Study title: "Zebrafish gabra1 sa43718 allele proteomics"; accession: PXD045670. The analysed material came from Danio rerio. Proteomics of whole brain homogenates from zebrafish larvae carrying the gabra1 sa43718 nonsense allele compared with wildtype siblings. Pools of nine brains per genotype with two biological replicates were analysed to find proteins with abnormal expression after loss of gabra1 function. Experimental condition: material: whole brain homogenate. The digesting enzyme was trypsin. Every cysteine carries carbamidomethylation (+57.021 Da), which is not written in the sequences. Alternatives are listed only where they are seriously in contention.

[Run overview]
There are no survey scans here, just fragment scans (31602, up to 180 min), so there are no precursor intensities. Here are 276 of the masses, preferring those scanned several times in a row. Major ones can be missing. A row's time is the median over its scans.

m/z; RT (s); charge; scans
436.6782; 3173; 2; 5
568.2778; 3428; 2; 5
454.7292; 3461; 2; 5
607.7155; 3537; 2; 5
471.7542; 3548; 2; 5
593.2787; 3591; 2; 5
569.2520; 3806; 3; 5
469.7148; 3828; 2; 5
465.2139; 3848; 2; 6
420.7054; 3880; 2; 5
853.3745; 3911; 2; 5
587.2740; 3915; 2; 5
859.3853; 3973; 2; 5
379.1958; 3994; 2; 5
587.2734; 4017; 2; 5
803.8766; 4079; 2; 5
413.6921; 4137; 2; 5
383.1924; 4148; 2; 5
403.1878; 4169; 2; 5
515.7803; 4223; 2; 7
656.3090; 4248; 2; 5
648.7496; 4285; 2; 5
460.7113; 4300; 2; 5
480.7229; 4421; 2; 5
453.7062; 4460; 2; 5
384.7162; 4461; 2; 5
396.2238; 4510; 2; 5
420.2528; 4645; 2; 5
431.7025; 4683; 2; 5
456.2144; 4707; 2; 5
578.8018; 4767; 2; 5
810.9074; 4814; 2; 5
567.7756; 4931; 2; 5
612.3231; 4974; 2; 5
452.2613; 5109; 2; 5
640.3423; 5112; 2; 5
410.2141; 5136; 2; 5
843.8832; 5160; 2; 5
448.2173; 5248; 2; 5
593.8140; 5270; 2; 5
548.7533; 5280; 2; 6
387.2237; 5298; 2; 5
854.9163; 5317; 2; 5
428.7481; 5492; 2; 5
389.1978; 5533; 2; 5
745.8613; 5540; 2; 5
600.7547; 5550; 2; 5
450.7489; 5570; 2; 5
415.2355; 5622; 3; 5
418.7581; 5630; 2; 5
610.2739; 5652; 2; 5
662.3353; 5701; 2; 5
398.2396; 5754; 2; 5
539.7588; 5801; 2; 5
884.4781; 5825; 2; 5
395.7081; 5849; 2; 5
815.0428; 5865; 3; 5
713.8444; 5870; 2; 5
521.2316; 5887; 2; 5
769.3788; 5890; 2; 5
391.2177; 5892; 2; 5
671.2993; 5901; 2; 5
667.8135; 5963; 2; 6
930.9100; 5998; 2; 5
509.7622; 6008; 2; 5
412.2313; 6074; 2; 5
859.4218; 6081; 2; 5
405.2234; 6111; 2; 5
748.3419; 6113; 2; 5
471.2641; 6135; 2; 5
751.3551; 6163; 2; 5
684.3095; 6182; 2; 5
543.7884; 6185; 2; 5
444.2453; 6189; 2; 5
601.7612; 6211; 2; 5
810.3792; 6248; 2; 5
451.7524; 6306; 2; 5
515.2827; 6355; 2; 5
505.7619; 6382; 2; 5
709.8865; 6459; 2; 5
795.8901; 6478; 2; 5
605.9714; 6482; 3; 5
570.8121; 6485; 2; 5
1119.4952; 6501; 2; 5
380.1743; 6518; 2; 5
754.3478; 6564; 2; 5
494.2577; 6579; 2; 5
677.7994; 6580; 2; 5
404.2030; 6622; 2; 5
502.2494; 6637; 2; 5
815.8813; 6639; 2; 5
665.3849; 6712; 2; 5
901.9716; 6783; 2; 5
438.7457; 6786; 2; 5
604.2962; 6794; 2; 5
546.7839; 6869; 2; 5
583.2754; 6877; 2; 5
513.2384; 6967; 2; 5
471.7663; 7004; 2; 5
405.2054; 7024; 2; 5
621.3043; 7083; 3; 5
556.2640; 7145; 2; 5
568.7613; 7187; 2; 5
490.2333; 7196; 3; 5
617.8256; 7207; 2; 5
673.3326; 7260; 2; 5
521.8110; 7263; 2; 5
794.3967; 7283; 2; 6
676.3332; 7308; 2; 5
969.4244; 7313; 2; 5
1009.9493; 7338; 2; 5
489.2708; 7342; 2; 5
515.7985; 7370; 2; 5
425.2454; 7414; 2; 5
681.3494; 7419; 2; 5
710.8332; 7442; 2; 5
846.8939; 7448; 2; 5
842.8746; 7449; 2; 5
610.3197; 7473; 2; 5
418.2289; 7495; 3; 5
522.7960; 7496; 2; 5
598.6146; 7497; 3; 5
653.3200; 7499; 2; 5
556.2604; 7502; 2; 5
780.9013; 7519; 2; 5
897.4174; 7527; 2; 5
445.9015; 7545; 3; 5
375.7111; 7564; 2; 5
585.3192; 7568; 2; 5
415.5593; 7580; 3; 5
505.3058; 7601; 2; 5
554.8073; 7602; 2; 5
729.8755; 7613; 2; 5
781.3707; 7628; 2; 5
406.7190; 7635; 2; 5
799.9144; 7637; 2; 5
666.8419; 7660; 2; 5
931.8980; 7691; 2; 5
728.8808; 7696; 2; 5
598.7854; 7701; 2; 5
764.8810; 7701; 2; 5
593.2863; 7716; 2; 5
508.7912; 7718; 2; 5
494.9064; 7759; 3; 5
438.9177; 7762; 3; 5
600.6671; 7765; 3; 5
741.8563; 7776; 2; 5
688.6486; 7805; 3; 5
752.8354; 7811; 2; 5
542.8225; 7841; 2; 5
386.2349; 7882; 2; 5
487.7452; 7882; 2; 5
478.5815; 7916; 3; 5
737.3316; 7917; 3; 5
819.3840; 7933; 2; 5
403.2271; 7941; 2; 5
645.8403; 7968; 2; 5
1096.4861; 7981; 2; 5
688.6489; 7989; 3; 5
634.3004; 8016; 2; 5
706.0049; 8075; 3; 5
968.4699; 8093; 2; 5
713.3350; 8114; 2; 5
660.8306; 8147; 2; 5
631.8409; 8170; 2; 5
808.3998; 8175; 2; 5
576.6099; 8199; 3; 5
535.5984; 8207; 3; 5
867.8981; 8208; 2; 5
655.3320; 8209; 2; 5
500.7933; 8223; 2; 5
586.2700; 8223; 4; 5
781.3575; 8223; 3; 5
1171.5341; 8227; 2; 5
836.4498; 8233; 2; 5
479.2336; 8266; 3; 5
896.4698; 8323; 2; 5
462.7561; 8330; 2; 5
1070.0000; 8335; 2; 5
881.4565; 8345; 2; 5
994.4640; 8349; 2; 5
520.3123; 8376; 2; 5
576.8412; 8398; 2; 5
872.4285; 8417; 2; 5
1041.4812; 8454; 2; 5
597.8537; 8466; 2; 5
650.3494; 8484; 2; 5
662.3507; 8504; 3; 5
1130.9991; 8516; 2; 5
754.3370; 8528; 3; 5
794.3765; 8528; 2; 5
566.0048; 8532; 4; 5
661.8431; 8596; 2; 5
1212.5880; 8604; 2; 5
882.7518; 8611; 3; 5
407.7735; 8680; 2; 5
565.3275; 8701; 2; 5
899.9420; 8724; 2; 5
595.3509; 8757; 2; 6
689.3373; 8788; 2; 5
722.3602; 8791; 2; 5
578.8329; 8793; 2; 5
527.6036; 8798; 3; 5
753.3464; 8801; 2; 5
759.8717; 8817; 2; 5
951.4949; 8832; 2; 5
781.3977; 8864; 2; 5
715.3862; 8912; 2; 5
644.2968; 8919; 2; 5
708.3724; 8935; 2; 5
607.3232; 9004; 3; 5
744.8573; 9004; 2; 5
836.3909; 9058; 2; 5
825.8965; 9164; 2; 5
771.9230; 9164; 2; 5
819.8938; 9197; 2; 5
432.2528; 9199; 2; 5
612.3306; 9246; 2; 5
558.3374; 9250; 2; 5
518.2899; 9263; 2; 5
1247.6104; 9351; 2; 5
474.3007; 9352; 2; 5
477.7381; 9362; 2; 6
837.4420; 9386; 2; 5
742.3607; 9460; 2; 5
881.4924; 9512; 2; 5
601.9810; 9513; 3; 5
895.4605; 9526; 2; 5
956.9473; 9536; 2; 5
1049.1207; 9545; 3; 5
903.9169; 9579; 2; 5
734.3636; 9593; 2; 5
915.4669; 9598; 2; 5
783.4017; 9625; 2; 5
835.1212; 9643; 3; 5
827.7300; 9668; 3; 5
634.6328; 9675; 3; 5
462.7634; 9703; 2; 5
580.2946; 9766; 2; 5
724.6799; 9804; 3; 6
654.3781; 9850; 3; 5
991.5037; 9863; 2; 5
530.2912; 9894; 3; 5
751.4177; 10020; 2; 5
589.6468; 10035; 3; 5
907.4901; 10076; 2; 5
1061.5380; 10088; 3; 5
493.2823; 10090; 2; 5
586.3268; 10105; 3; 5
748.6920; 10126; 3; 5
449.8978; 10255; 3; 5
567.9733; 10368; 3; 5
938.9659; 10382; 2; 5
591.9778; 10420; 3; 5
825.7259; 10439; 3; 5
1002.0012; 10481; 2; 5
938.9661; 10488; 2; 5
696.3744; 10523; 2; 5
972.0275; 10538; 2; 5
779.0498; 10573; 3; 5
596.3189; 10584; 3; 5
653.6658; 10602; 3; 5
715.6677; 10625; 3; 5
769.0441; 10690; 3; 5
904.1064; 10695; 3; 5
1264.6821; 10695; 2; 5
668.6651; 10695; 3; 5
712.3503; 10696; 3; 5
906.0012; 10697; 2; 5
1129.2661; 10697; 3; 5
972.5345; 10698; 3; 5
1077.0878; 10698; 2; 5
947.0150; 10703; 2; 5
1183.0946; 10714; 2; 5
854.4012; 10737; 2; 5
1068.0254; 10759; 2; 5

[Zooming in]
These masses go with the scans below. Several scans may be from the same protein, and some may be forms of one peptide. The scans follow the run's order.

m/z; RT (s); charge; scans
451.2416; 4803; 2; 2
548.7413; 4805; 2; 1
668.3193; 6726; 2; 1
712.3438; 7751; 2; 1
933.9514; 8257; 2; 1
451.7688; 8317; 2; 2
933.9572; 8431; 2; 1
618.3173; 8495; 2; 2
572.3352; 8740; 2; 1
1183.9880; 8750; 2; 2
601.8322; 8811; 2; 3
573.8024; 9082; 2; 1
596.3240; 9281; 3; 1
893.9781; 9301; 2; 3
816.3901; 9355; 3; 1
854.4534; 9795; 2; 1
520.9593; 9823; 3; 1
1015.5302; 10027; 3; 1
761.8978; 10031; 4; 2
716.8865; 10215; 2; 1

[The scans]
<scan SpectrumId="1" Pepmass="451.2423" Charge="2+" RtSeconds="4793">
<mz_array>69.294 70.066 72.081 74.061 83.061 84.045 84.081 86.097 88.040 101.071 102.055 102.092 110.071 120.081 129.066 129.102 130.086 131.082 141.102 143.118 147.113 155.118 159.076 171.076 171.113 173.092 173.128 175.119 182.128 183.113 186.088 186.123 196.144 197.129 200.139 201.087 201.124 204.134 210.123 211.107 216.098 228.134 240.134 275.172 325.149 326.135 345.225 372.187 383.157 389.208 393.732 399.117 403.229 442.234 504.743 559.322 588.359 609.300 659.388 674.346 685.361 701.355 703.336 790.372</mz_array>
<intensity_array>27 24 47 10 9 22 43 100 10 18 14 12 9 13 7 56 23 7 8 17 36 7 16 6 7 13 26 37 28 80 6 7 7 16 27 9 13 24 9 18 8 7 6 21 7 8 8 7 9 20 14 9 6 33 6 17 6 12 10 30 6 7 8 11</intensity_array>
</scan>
Annotated peaks: 72.081 = V immonium, 84.045 = Q-NH3 immonium, 84.081 = K-NH3 immonium, 86.097 = L/I immonium, 88.040 = D immonium, 101.071 = a1, 129.066 = internal AG, 129.102 = y1-H2O, 130.086 = y1-NH3, 143.118 = internal GL-CO, 147.113 = y1, 171.113 = internal GL, 186.088 = internal NA, 186.123 = y2-H2O, 200.139 = a2, 204.134 = y2, 210.123 = b2-H2O, 211.107 = b2-NH3, 228.134 = b2, 275.172 = y3, 325.149 = b3-H2O, 326.135 = b3-NH3, 372.187 = y4-NH3, 383.157 = b4-NH3, 442.234 = parent-H2O++, 559.322 = y6, 609.300 = b6-H2O, 674.346 = y7
Ranked matches:
1. QVDGLNAGK: very strong

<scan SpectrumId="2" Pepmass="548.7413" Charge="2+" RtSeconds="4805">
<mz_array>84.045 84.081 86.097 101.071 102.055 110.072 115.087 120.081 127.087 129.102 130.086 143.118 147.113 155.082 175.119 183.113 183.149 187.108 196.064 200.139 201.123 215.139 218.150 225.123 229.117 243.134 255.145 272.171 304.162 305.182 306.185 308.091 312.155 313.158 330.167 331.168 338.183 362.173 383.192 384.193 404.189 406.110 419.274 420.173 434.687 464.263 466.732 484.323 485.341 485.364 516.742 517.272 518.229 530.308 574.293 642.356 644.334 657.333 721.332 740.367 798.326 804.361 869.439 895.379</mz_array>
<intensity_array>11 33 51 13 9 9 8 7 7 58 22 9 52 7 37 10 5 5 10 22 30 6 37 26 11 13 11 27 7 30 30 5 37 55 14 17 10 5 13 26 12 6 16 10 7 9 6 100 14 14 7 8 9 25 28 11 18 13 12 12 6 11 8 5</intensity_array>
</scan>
Annotated peaks: 84.045 = E-H2O immonium, 86.097 = L/I immonium, 102.055 = E immonium, 175.119 = y1, 201.123 = a2, 229.117 = b2, 312.155 = b3-CH4SO, 404.189 = y3, 434.687 = y7++, 516.742 = parent-CH4SO++, 517.272 = y4, 574.293 = y5, 657.333 = y6-CH4SO, 721.332 = y6, 804.361 = y7-CH4SO
Ranked matches:
1. VEM(ox)M(ox)GLNDR: very strong

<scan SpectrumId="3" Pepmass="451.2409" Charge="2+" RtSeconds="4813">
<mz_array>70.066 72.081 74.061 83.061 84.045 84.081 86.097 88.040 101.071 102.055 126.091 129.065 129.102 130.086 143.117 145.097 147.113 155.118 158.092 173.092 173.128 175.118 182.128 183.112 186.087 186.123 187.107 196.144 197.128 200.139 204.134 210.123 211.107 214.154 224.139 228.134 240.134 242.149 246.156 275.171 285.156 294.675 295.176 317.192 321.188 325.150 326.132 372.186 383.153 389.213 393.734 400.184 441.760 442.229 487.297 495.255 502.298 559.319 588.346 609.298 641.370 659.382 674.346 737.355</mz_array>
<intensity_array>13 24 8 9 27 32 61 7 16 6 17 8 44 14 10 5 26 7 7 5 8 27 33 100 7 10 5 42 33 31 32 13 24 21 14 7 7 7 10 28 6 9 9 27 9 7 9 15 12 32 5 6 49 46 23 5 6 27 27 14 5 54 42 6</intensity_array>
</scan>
The same precursor as scan 1 and at about the same time. Recurring here: that scan's b2, y1, y2, y3, y6 and y7.
Annotated peaks: 72.081 = V immonium, 84.045 = Q-NH3 immonium, 84.081 = K-NH3 immonium, 86.097 = L/I immonium, 88.040 = D immonium, 101.071 = a1, 129.065 = internal AG, 129.102 = y1-H2O, 130.086 = y1-NH3, 147.113 = y1, 158.092 = internal NA-CO, 186.087 = internal NA, 186.123 = y2-H2O, 187.107 = y2-NH3, 200.139 = a2, 204.134 = y2, 210.123 = b2-H2O, 211.107 = b2-NH3, 228.134 = b2, 275.171 = y3, 285.156 = internal GLN, 325.150 = b3-H2O, 326.132 = b3-NH3, 372.186 = y4-NH3, 383.153 = b4-NH3, 389.213 = y4, 400.184 = b4, 495.255 = b5-H2O, 502.298 = y5, 559.319 = y6, 609.298 = b6-H2O, 674.346 = y7, 737.355 = b8-H2O
Ranked matches:
1. QVDGLNAGK: very strong

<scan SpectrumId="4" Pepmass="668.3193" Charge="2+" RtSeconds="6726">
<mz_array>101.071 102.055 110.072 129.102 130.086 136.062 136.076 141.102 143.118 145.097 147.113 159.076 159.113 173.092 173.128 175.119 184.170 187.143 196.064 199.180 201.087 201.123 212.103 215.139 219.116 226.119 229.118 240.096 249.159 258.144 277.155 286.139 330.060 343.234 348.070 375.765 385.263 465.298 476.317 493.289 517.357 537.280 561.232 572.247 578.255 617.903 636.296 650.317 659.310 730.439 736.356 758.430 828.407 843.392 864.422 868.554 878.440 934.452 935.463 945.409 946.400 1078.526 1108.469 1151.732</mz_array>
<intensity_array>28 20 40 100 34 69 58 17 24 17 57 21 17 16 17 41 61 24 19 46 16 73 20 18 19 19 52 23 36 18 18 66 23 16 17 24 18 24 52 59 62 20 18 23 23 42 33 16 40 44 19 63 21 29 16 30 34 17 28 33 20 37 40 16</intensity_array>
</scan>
Annotated peaks: 101.071 = a1, 102.055 = E immonium, 175.119 = y1, 240.096 = b2-H2O, 537.280 = y4, 659.310 = parent-H2O++, 878.440 = y7, 1078.526 = y9
Ranked matches:
1. QEAENNLNTFR: strong

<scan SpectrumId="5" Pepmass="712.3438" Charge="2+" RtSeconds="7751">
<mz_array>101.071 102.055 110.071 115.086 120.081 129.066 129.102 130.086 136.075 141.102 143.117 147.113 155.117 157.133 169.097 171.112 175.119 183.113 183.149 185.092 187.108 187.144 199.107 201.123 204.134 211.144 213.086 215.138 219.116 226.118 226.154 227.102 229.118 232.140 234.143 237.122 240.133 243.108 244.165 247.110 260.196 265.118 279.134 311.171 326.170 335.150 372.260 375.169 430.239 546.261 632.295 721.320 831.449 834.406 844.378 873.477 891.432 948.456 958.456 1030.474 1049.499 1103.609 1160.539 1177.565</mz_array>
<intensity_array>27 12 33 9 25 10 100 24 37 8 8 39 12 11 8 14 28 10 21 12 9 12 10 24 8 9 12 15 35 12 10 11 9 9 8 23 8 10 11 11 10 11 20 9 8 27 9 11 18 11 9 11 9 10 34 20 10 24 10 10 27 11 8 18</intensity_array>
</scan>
Annotated peaks: 101.071 = Q immonium, 175.119 = y1, 183.113 = b2-CH4SO, 219.116 = a2, 247.110 = b2, 311.171 = b3-CH4SO, 335.150 = y2, 375.169 = b3, 721.320 = y6, 834.406 = y7, 844.378 = b9-NH3, 891.432 = y8, 948.456 = y9, 1049.499 = y10, 1160.539 = y11-NH3, 1177.565 = y11
Ranked matches:
1. M(ox)VQTGGLSALDCR: strong

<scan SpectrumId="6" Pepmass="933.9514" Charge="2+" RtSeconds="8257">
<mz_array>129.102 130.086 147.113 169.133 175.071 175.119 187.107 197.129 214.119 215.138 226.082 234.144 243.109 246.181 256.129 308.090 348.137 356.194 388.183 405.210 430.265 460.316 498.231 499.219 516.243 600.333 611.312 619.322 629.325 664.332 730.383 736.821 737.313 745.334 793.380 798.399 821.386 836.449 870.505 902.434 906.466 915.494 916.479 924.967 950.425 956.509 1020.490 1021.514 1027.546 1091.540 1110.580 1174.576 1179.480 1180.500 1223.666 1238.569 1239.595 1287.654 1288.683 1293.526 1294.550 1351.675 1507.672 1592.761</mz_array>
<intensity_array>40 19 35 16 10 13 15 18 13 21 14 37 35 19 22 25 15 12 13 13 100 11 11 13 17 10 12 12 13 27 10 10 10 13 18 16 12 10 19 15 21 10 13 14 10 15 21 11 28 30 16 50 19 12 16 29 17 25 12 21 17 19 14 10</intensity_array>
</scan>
Annotated peaks: 129.102 = y1-H2O, 130.086 = y1-NH3, 147.113 = y1, 175.071 = b2, 234.144 = y2, 256.129 = b3-H2O, 356.194 = internal NQL, 388.183 = b4, 430.265 = y4, 498.231 = b5-H2O, 499.219 = b5-NH3, 516.243 = b5, 600.333 = y6-CH4SO, 611.312 = b6-H2O, 629.325 = b6, 664.332 = y6, 793.380 = y7, 906.466 = y8, 956.509 = y9-CH4SO, 1020.490 = y9, 1027.546 = y10-CH4SO, 1091.540 = y10, 1174.576 = y11-CH4SO, 1238.569 = y11, 1287.654 = y12-CH4SO, 1351.675 = y12
Ranked matches:
1. SSVNQLM(ox)ANLESM(ox)PVSK: very strong

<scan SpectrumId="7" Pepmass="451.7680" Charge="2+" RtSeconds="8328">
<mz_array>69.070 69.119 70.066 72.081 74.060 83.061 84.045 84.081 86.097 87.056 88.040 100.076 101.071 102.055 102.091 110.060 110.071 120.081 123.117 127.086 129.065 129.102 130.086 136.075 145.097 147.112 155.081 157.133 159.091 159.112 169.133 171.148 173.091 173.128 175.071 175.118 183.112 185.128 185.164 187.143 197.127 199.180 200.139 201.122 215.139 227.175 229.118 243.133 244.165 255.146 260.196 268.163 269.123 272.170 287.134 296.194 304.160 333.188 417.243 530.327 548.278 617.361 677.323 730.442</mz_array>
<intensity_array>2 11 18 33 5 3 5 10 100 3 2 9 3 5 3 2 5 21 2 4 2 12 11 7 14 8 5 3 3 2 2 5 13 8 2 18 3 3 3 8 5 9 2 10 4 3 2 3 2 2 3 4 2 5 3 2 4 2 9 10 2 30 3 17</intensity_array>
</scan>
Annotated peaks: 74.060 = T immonium, 84.045 = E-H2O immonium, 86.097 = L/I immonium, 102.055 = E immonium, 145.097 = a2, 155.081 = b2-H2O, 173.091 = b2, 173.128 = internal LS-CO, 175.118 = y1, 183.112 = internal LS-H2O, 187.143 = internal TL-CO, 197.127 = internal TL-H2O, 199.180 = internal LL-CO, 201.122 = internal LS, 215.139 = internal TL, 227.175 = internal LL, 243.133 = internal LE, 268.163 = b3-H2O, 287.134 = y2-NH3, 304.160 = y2, 417.243 = y3, 530.327 = y4, 617.361 = y5, 730.442 = y6
Ranked matches:
1. ATLSLLER: very strong

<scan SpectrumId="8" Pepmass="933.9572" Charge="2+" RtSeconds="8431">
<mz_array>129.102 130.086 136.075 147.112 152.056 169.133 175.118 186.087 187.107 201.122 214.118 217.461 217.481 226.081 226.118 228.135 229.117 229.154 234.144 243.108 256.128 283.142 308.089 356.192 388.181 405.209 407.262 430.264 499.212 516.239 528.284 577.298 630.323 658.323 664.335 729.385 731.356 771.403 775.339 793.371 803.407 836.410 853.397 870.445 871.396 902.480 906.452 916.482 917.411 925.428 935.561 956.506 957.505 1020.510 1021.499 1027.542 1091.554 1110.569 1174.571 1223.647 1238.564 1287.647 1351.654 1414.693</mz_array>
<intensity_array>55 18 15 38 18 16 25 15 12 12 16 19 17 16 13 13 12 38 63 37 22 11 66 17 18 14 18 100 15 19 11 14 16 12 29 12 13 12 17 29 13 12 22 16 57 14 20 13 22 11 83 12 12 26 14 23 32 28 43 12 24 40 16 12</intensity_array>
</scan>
Same precursor as scan 6, but 3 min later. Shared peaks include scan 6's y1, y2, y4, y6, y7, y8, y11 and y12.
Annotated peaks: 129.102 = y1-H2O, 130.086 = y1-NH3, 147.112 = y1, 234.144 = y2, 256.128 = b3-H2O, 356.192 = internal NQL, 388.181 = b4, 430.264 = y4, 499.212 = b5-NH3, 516.239 = b5, 577.298 = y5, 664.335 = y6, 731.356 = y13-H2O++, 793.371 = y7, 906.452 = y8, 925.428 = parent-NH3++, 956.506 = y9-CH4SO, 957.505 = y9-CH4SO 13C, 1027.542 = y10-CH4SO, 1174.571 = y11-CH4SO, 1238.564 = y11, 1287.647 = y12-CH4SO, 1351.654 = y12
Ranked matches:
1. SSVNQLM(ox)ANLESM(ox)PVSK: strong

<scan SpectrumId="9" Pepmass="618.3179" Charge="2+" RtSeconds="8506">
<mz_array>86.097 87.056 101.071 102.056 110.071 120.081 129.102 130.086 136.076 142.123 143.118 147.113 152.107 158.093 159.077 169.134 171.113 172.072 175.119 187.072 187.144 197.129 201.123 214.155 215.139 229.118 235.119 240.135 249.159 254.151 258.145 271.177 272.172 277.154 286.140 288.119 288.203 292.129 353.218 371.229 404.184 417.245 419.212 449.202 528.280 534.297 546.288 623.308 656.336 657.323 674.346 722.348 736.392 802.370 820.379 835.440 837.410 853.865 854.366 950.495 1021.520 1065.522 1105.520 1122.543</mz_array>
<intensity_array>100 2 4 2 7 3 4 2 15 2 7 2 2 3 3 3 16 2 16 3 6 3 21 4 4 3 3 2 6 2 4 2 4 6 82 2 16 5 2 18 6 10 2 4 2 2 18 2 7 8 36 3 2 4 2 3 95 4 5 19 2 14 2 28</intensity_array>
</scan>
Annotated peaks: 86.097 = L/I immonium, 101.071 = Q immonium, 102.056 = E immonium, 136.076 = Y immonium, 143.118 = a2, 158.093 = y1-NH3, 171.113 = b2, 175.119 = y1, 201.123 = internal DI-CO, 229.118 = internal DI, 249.159 = internal IY-CO, 258.145 = a3, 271.177 = y2-NH3, 277.154 = internal IY, 286.140 = b3, 288.203 = y2, 292.129 = internal YQ, 417.245 = y3, 419.212 = y6++, 449.202 = internal GDIY, 528.280 = y4-H2O, 546.288 = y4, 656.336 = y5-H2O, 657.323 = y5-NH3, 674.346 = y5, 802.370 = b7-NH3, 820.379 = y6-NH3, 837.410 = y6, 950.495 = y7, 1065.522 = y8, 1105.520 = y9-NH3, 1122.543 = y9
Ranked matches:
1. LGDIYQEELR: very strong

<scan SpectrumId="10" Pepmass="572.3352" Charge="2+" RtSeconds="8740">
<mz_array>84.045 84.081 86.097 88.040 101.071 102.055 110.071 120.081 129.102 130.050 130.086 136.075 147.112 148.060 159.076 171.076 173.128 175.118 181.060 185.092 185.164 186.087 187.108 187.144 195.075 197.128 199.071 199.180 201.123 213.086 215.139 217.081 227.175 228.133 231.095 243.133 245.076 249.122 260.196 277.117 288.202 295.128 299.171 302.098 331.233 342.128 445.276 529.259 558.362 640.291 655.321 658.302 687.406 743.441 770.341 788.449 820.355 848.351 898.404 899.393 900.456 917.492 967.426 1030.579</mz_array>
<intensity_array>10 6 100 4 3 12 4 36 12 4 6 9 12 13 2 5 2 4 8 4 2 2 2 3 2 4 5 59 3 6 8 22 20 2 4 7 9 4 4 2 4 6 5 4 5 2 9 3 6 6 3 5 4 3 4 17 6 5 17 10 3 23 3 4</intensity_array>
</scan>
Annotated peaks: 84.045 = E-H2O immonium, 84.081 = K-NH3 immonium, 86.097 = L/I immonium, 102.055 = E immonium, 129.102 = y1-H2O, 130.086 = y1-NH3, 147.112 = y1, 186.087 = internal NA, 199.180 = a2, 213.086 = internal ET-H2O, 215.139 = internal LE-CO, 227.175 = b2, 228.133 = internal IN, 231.095 = internal ET, 243.133 = internal LE, 260.196 = y2, 299.171 = internal INA, 331.233 = y3, 445.276 = y4, 558.362 = y5, 687.406 = y6, 788.449 = y7, 917.492 = y8, 1030.579 = y9
Ranked matches:
1. LLETEINAIK: very strong

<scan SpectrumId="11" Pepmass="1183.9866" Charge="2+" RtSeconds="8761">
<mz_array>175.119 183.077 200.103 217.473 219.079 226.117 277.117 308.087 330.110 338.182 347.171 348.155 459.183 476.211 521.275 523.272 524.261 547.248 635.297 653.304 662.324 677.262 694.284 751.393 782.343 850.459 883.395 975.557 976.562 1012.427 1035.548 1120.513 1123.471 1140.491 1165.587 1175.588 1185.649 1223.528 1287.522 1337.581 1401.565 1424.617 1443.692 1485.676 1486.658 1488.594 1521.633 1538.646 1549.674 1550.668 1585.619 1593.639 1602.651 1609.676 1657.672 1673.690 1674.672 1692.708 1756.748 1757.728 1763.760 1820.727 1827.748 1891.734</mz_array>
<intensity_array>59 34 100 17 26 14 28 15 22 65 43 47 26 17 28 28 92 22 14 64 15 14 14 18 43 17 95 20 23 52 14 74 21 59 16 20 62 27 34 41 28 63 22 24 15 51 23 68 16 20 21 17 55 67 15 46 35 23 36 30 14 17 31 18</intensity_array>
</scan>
Annotated peaks: 175.119 = y1, 183.077 = b2-NH3, 200.103 = b2, 219.079 = internal AM(ox), 277.117 = internal FE, 338.182 = y2, 347.171 = b3, 348.155 = internal FEA, 459.183 = b4-NH3, 476.211 = b4, 524.261 = y3, 547.248 = b5, 635.297 = y4-H2O, 653.304 = y4, 677.262 = b6-NH3, 694.284 = b6, 782.343 = y5, 883.395 = y6, 1012.427 = y7, 1123.471 = y8-NH3, 1140.491 = y8, 1223.528 = y9-CH4SO, 1287.522 = y9, 1401.565 = y10, 1488.594 = y11, 1538.646 = y12-CH4SO, 1585.619 = b14, 1602.651 = y12, 1609.676 = y13-CH4SO, 1673.690 = y13, 1820.727 = y14, 1827.748 = y15-CH4SO, 1891.734 = y15
Ranked matches:
1. AQFEAM(ox)ANSNM(ox)QETEEWYR: very strong

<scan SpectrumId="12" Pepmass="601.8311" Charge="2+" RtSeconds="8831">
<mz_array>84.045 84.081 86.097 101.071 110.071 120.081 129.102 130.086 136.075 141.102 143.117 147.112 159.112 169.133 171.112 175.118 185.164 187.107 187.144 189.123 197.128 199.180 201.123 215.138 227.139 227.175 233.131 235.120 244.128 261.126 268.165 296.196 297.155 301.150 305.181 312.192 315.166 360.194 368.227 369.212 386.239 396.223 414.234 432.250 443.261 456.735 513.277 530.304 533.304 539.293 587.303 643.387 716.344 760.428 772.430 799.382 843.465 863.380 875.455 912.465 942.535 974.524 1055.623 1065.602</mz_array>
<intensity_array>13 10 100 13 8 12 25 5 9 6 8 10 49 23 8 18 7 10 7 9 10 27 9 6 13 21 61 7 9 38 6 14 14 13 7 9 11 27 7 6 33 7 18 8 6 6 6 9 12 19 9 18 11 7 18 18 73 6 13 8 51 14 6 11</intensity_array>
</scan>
Annotated peaks: 84.045 = E-H2O immonium, 86.097 = L/I immonium, 101.071 = Q immonium, 143.117 = internal VA-CO, 171.112 = internal VA, 175.118 = y1, 197.128 = b2-CH4SO, 233.131 = a2, 261.126 = b2, 296.196 = b3-CH4SO, 360.194 = b3, 513.277 = y4-NH3, 530.304 = y4, 643.387 = y5, 772.430 = y6, 843.465 = y7, 942.535 = y8, 1055.623 = y9
Ranked matches:
1. M(ox)LVAELNQLR: very strong
Likely also present: ILVDQVTGISR (2+, m/z 600.85): 227.175 = b2, 533.304 = y5, 760.428 = y7, 875.455 = y8, 974.524 = y9

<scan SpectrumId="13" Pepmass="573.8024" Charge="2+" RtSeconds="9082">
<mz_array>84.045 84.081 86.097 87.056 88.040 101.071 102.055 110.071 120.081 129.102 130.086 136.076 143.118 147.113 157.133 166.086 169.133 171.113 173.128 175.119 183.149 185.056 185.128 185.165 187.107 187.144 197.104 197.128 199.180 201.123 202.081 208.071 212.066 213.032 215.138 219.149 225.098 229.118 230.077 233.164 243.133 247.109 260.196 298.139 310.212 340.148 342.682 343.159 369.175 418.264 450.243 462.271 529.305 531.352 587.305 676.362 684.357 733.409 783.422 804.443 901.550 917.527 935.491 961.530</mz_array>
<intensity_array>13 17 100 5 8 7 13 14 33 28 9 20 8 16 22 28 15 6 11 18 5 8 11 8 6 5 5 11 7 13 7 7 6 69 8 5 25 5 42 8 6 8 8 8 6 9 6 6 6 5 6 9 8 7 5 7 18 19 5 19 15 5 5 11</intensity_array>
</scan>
Annotated peaks: 84.081 = K-NH3 immonium, 86.097 = L/I immonium, 87.056 = N immonium, 88.040 = a1, 129.102 = y1-H2O, 130.086 = y1-NH3, 147.113 = y1, 202.081 = a2, 212.066 = b2-H2O, 230.077 = b2, 260.196 = y2, 343.159 = b3, 418.264 = y4, 531.352 = y5, 733.409 = y7, 804.443 = y8, 917.527 = y9
Ranked matches:
1. DNLASDLGTLK: very strong

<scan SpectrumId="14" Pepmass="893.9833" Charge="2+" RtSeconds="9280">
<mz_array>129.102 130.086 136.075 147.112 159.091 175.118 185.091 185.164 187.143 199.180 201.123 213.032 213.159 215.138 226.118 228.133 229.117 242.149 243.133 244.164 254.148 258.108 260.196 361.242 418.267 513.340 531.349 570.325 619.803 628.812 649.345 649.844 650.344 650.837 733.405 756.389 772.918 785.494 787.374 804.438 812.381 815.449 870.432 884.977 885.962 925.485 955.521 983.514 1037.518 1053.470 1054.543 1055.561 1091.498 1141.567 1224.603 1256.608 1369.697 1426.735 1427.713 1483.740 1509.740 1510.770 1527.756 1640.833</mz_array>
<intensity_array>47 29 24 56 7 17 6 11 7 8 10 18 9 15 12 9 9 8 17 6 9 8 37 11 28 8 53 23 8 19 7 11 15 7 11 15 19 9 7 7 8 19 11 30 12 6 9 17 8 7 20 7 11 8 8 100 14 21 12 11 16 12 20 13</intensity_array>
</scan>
Relative to scan 13, this peptide measures about 640.36 Da heavier. Recurring here: scan 13's y1, y2, y4, y5, y7 and y8. Shifted by that mass: scan 13's b2 to 870.432 (b7 here), b3 to 983.514 (b8 here).
Annotated peaks: 129.102 = y1-H2O, 130.086 = y1-NH3, 147.112 = y1, 201.123 = internal DL-CO, 215.138 = a2, 228.133 = internal NL, 229.117 = internal DL, 243.133 = b2, 260.196 = y2, 361.242 = y3, 418.267 = y4, 513.340 = y5-H2O, 531.349 = y5, 619.803 = b11-H2O++, 628.812 = b11++, 733.405 = y7, 756.389 = b6, 772.918 = y14++, 804.438 = y8, 870.432 = b7, 884.977 = parent-H2O++, 955.521 = a8, 983.514 = b8, 1037.518 = b9-NH3, 1054.543 = b9, 1141.567 = b10, 1256.608 = b11, 1369.697 = b12, 1426.735 = b13, 1509.740 = b14-H2O, 1527.756 = b14, 1640.833 = b15
Ranked matches:
1. LEIERDNLASDLGTLK: very strong

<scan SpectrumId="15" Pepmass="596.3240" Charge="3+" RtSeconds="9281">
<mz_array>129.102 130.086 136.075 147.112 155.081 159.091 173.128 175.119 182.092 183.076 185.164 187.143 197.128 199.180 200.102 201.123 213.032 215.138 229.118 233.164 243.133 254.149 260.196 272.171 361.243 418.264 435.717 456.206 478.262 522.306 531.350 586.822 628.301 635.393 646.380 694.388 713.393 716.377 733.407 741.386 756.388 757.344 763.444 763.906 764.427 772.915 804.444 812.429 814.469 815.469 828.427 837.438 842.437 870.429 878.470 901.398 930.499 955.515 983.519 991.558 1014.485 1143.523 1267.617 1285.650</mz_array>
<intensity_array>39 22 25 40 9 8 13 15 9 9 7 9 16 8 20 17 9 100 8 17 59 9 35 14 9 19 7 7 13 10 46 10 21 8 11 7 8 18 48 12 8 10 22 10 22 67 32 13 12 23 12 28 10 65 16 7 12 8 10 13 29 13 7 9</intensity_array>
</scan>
Same neutral mass as scan 14, in a different charge state and at about the same time. The peaks in common include that scan's y1, y2, y3, y4, y5, y7, y8 and y14++.
Annotated peaks: 129.102 = y1-H2O, 130.086 = y1-NH3, 147.112 = y1, 201.123 = y4-NH3++, 215.138 = a2, 229.118 = internal DL, 243.133 = b2, 260.196 = y2, 361.243 = y3, 418.264 = y4, 435.717 = b7++, 531.350 = y5, 646.380 = y6, 716.377 = y13++, 733.407 = y7, 756.388 = b6, 763.906 = y14-H2O++, 772.915 = y14++, 804.444 = y8, 828.427 = y15-H2O++, 837.438 = y15++, 842.437 = a7, 870.429 = b7, 955.515 = a8, 983.519 = b8
Ranked matches:
1. LEIERDNLASDLGTLK: very strong
Likely also present: QALDGALALYR (2+, m/z 595.83): 175.119 = y1, 200.102 = b2, 522.306 = y4, 763.444 = y7, 878.470 = y8, 991.558 = y9

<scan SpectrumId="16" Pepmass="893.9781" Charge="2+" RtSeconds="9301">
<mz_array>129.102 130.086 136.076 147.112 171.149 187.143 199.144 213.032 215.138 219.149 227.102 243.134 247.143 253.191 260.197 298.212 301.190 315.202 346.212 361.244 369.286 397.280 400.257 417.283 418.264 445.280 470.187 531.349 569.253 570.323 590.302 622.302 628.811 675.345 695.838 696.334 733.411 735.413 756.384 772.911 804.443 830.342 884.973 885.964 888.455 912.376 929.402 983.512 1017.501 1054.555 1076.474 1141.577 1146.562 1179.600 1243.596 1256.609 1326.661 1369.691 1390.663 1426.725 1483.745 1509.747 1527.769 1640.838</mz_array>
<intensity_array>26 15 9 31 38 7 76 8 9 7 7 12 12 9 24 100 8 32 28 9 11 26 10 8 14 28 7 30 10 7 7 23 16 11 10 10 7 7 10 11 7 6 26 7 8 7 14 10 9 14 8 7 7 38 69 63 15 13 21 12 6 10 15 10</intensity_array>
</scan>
The same neutral mass as scan 15, in a different charge state and at about the same time. The peaks in common include that scan's y1, y2, y3, y4, y5, y7, y8 and y14++.
Annotated peaks: 129.102 = y1-H2O, 130.086 = y1-NH3, 147.112 = y1, 215.138 = a2, 243.134 = b2, 260.197 = y2, 361.244 = y3, 400.257 = y4-H2O, 418.264 = y4, 531.349 = y5, 628.811 = b11++, 733.411 = y7, 756.384 = b6, 772.911 = y14++, 804.443 = y8, 884.973 = parent-H2O++, 983.512 = b8, 1054.555 = b9, 1141.577 = b10, 1256.609 = b11, 1369.691 = b12, 1426.725 = b13, 1509.747 = b14-H2O, 1527.769 = b14, 1640.838 = b15
Ranked matches:
1. LEIERDNLASDLGTLK: very strong
Likely also present: VVVVFPEENVNM(ox)VPAK (2+, m/z 893.98): 199.144 = b2, 298.212 = b3, 315.202 = y3, 397.280 = b4, 675.345 = y6, 888.455 = y8, 1017.501 = y9, 1243.596 = y11, 1390.663 = y12

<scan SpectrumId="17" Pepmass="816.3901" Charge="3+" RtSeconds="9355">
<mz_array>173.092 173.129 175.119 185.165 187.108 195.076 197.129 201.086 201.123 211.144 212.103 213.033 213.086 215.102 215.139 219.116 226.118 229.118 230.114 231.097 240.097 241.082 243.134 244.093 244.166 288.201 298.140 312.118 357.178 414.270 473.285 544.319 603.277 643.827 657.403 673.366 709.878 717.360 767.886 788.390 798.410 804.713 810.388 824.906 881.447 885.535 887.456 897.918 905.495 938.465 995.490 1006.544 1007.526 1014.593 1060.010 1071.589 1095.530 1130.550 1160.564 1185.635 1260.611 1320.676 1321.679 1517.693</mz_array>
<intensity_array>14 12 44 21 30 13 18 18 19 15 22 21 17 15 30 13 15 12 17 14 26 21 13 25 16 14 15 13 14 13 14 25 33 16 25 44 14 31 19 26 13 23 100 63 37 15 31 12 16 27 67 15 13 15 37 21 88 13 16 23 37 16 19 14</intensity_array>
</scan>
Annotated peaks: 173.092 = internal EA-CO, 175.119 = y1, 187.108 = internal DV-CO, 201.086 = internal EA, 215.102 = internal DV, 230.114 = a2, 240.097 = b2-H2O, 241.082 = b2-NH3, 244.093 = internal EN, 312.118 = b3-NH3, 473.285 = y4, 544.319 = y5, 643.827 = y11++, 673.366 = y6, 717.360 = y12++, 767.886 = y13++, 788.390 = y7, 810.388 = parent-H2O+++, 824.906 = y14++, 881.447 = y15++, 887.456 = y8, 938.465 = y16++, 995.490 = y17++, 1060.010 = y18++, 1095.530 = y19++, 1130.550 = y10
Ranked matches:
1. QEAENNLNTFRQDVDEAALNR: very strong

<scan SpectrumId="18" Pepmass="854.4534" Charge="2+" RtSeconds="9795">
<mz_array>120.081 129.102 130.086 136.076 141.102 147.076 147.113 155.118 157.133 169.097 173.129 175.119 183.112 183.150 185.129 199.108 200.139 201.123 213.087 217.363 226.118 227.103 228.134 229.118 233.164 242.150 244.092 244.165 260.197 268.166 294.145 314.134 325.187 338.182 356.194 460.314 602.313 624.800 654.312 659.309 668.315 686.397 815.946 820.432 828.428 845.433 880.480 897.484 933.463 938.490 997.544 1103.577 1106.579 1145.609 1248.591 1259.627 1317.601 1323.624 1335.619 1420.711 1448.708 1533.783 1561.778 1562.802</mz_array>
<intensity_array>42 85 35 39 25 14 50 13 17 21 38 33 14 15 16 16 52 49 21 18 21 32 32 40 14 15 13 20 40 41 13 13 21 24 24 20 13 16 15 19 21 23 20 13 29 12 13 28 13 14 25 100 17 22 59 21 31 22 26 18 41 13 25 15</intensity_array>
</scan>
Annotated peaks: 120.081 = F immonium, 129.102 = y1-H2O, 130.086 = y1-NH3, 147.113 = y1, 173.129 = a2, 183.112 = b2-H2O, 201.123 = b2, 228.134 = internal LGG, 244.092 = internal GGE, 260.197 = y2, 460.314 = y4, 624.800 = b12++, 659.309 = b13-H2O++, 668.315 = b13++, 828.428 = b8, 880.480 = y8, 1248.591 = b12, 1317.601 = b13-H2O, 1335.619 = b13, 1420.711 = a14, 1448.708 = b14, 1561.778 = b15
Ranked matches:
1. SLGGERLDFSADSLLK: moderate

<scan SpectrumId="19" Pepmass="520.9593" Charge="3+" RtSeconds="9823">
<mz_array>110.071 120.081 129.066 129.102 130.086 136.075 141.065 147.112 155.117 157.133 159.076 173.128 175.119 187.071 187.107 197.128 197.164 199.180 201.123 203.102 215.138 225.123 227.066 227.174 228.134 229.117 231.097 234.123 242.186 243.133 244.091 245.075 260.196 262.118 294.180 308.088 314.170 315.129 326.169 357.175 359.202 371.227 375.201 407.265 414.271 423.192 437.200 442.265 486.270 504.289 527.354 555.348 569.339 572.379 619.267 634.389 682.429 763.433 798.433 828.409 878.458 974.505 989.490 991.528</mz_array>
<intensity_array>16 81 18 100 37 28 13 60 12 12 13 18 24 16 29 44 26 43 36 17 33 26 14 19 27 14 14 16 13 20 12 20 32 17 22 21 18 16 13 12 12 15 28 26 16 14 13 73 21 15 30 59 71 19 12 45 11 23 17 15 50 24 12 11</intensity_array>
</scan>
Annotated peaks: 120.081 = F immonium, 129.102 = y1-H2O, 130.086 = y1-NH3, 147.112 = y1, 242.186 = b2, 260.196 = y2, 314.170 = internal IEA, 357.175 = internal LQD, 371.227 = b3, 375.201 = internal INF, 407.265 = y3, 414.271 = a4, 442.265 = b4, 527.354 = a5, 555.348 = b5, 634.389 = y5, 763.433 = y6, 798.433 = b7, 878.458 = y7, 989.490 = y8-NH3
Ranked matches:
1. KIEALQDEINFLK: very strong

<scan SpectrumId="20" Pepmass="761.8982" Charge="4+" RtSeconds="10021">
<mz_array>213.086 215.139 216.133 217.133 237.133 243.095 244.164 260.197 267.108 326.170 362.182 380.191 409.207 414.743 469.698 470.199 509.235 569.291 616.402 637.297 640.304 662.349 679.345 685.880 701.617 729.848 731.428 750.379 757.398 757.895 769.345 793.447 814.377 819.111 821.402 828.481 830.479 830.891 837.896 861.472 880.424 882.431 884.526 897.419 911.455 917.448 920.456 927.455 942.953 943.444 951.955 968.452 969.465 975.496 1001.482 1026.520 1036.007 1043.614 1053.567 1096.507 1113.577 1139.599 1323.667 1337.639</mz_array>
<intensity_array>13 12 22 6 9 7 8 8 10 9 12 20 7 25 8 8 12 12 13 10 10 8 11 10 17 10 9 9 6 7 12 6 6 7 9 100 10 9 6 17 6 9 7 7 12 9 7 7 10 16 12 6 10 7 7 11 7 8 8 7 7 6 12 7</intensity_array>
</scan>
Annotated peaks: 213.086 = internal PD, 215.139 = a2, 216.133 = internal SK, 237.133 = internal VH, 260.197 = y2, 267.108 = internal HE, 326.170 = internal PDL, 362.182 = b3-H2O, 380.191 = b3, 414.743 = y8++, 509.235 = b4, 569.291 = internal PDLTAA, 616.402 = y6, 637.297 = b5, 731.428 = y7, 750.379 = b6, 757.398 = parent-H2O++++, 828.481 = y8, 837.896 = b14++, 861.472 = y16++, 897.419 = b7, 942.953 = b16-H2O++, 943.444 = b16-NH3++, 951.955 = b16++, 968.452 = b8, 1001.482 = b17++, 1036.007 = b18-H2O++, 1043.614 = y10, 1096.507 = b9, 1139.599 = y21-NH3++
Ranked matches:
1. ELHEQLM(ox)AQQVHVDLDVSKPDLTAALK: very strong

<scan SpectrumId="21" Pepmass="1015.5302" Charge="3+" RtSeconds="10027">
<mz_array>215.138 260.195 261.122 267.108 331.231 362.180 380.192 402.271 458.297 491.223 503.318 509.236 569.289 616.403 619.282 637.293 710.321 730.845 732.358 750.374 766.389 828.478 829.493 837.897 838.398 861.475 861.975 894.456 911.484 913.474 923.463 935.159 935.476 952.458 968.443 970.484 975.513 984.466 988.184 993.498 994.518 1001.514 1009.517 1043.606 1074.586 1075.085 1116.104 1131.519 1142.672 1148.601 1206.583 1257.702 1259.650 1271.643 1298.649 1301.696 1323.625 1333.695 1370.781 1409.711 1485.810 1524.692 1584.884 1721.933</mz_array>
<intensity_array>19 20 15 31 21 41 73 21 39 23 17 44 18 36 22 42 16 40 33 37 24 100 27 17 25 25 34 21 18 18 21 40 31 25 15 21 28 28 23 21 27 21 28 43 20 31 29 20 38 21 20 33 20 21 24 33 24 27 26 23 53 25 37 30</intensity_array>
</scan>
The same neutral mass as scan 20, in a different charge state and at about the same time. Recurring here: scan 20's b6, b8, b14++, y2, y6, y8, y10 and y16++.
Annotated peaks: 215.138 = a2, 260.195 = y2, 267.108 = internal HE, 331.231 = y3, 362.180 = b3-H2O, 380.192 = b3, 402.271 = y4, 491.223 = b4-H2O, 503.318 = y5, 509.236 = b4, 569.289 = internal PDLTAA, 616.403 = y6, 619.282 = b5-H2O, 637.293 = b5, 730.845 = b12++, 732.358 = b6-H2O, 750.374 = b6, 828.478 = y8, 837.897 = b14++, 838.398 = b14++ 13C, 861.475 = y16++, 861.975 = y16++ 13C, 968.443 = b8, 1009.517 = parent-H2O+++, 1043.606 = y10, 1074.586 = y20++, 1075.085 = y20++ 13C, 1142.672 = y11, 1206.583 = b21-NH3++, 1257.702 = y12, 1259.650 = y23-H2O++, 1271.643 = b22++, 1323.625 = b11, 1370.781 = y13, 1485.810 = y14, 1584.884 = y15, 1721.933 = y16
Ranked matches:
1. ELHEQLM(ox)AQQVHVDLDVSKPDLTAALK: very strong

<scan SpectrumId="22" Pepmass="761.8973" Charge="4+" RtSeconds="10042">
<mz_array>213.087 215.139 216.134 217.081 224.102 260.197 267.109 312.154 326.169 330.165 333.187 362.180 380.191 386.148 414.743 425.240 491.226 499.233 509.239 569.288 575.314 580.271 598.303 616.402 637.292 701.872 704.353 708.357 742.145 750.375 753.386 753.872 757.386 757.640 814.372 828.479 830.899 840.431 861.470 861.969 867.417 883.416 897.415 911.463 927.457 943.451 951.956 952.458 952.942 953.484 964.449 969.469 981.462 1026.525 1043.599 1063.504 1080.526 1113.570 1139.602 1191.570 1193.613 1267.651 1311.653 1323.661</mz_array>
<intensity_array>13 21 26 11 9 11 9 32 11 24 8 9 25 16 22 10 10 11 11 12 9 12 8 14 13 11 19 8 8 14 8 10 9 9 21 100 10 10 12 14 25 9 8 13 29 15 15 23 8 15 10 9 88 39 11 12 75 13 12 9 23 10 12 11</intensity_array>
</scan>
Same precursor as scan 20 and at about the same time. Recurring here: that scan's b7, b16++, y2, y6, y8, y8++, y10 and y16++.
Annotated peaks: 215.139 = a2, 260.197 = y2, 312.154 = internal DLT-H2O, 326.169 = internal PDL, 330.165 = internal DLT, 362.180 = b3-H2O, 380.191 = b3, 414.743 = y8++, 491.226 = b4-H2O, 509.239 = b4, 569.288 = internal PDLTAA, 616.402 = y6, 637.292 = b5, 750.375 = b6, 757.386 = parent-H2O++++, 757.640 = parent-NH3++++, 828.479 = y8, 861.470 = y16++, 861.969 = y16++ 13C, 897.415 = b7, 943.451 = b16-NH3++, 951.956 = b16++, 952.458 = b16++ 13C, 1043.599 = y10, 1139.602 = y21-NH3++
Ranked matches:
1. ELHEQLM(ox)AQQVHVDLDVSKPDLTAALK: strong

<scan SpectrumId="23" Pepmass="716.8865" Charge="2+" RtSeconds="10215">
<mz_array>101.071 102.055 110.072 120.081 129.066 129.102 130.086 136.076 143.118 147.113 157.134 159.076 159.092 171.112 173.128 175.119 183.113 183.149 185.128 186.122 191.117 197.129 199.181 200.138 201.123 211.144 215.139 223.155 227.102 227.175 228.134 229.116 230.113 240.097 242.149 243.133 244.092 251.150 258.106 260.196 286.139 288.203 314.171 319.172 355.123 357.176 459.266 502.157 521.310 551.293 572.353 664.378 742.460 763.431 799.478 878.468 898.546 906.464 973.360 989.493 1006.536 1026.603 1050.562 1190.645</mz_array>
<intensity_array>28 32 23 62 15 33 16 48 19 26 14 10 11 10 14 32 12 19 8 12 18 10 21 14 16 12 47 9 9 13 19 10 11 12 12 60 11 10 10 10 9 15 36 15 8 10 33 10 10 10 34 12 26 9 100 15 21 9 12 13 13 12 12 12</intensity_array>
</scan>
Relative to scan 19, the neutral mass is about 128.10 Da lighter. Recurring here: that scan's y1, y2, y6 and y7. Shifted by that mass: scan 19's b3 to 243.133 (b2 here), b4 to 314.171 (b3 here).
Annotated peaks: 101.071 = Q immonium, 102.055 = E immonium, 120.081 = F immonium, 129.102 = y1-H2O, 130.086 = y1-NH3, 147.113 = y1, 215.139 = a2, 243.133 = b2, 260.196 = y2, 314.171 = b3, 357.176 = internal LQD, 521.310 = y4, 551.293 = y9-H2O++, 763.431 = y6, 878.468 = y7, 989.493 = y8-NH3, 1006.536 = y8, 1190.645 = y10
Ranked matches:
1. IEALQDEINFLK: very strong
Likely also present: ENEM(ox)DENLEQVGGIIGNLR (3+, m/z 716.01): 175.119 = y1, 244.092 = b2, 288.203 = y2, 459.266 = y4, 572.353 = y5, 742.460 = y7, 799.478 = y8, 898.546 = y9, 1026.603 = y10

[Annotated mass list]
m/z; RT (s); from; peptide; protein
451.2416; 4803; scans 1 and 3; QVDGLNAGK; gfap
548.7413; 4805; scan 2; VEM(ox)M(ox)GLNDR; gfap
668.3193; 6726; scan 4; QEAENNLNTFR; gfap
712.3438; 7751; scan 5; M(ox)VQTGGLSALDCR; cadpsb
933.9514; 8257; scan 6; SSVNQLM(ox)ANLESM(ox)PVSK; cadpsb
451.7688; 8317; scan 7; ATLSLLER; cadpsb
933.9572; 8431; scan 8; SSVNQLM(ox)ANLESM(ox)PVSK; cadpsb
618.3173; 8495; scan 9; LGDIYQEELR; gfap
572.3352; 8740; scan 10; LLETEINAIK; a variant or close relative of gfap
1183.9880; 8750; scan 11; AQFEAM(ox)ANSNM(ox)QETEEWYR; gfap
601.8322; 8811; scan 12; M(ox)LVAELNQLR; gfap
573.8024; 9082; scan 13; DNLASDLGTLK; gfap
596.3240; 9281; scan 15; LEIERDNLASDLGTLK; gfap
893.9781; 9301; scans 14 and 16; LEIERDNLASDLGTLK; gfap
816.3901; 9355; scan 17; QEAENNLNTFRQDVDEAALNR; gfap
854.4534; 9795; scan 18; SLGGERLDFSADSLLK (uncertain); gfap, if the peptide is right
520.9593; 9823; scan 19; KIEALQDEINFLK; gfap
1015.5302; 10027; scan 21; ELHEQLM(ox)AQQVHVDLDVSKPDLTAALK; gfap
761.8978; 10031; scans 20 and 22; ELHEQLM(ox)AQQVHVDLDVSKPDLTAALK; gfap
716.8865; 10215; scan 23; IEALQDEINFLK; gfap

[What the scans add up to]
- Scans 1, 2, 3, 4, 9, 10, 11, 12, 13, 14, 15, 16, 17, 19, 20, 21, 22 and 23: 13 peptides of Glial fibrillary acidic protein (gfap, Q58EE9) or of its close relatives. Scan 18 may belong here too.
- Scans 5, 6, 7 and 8: 3 peptides of Calcium-dependent secretion activator 1 isoform X1 (cadpsb, A0AB32TVX8). These scans cover residues 161-173, 310-326 and 812-819 of its 1376 residues.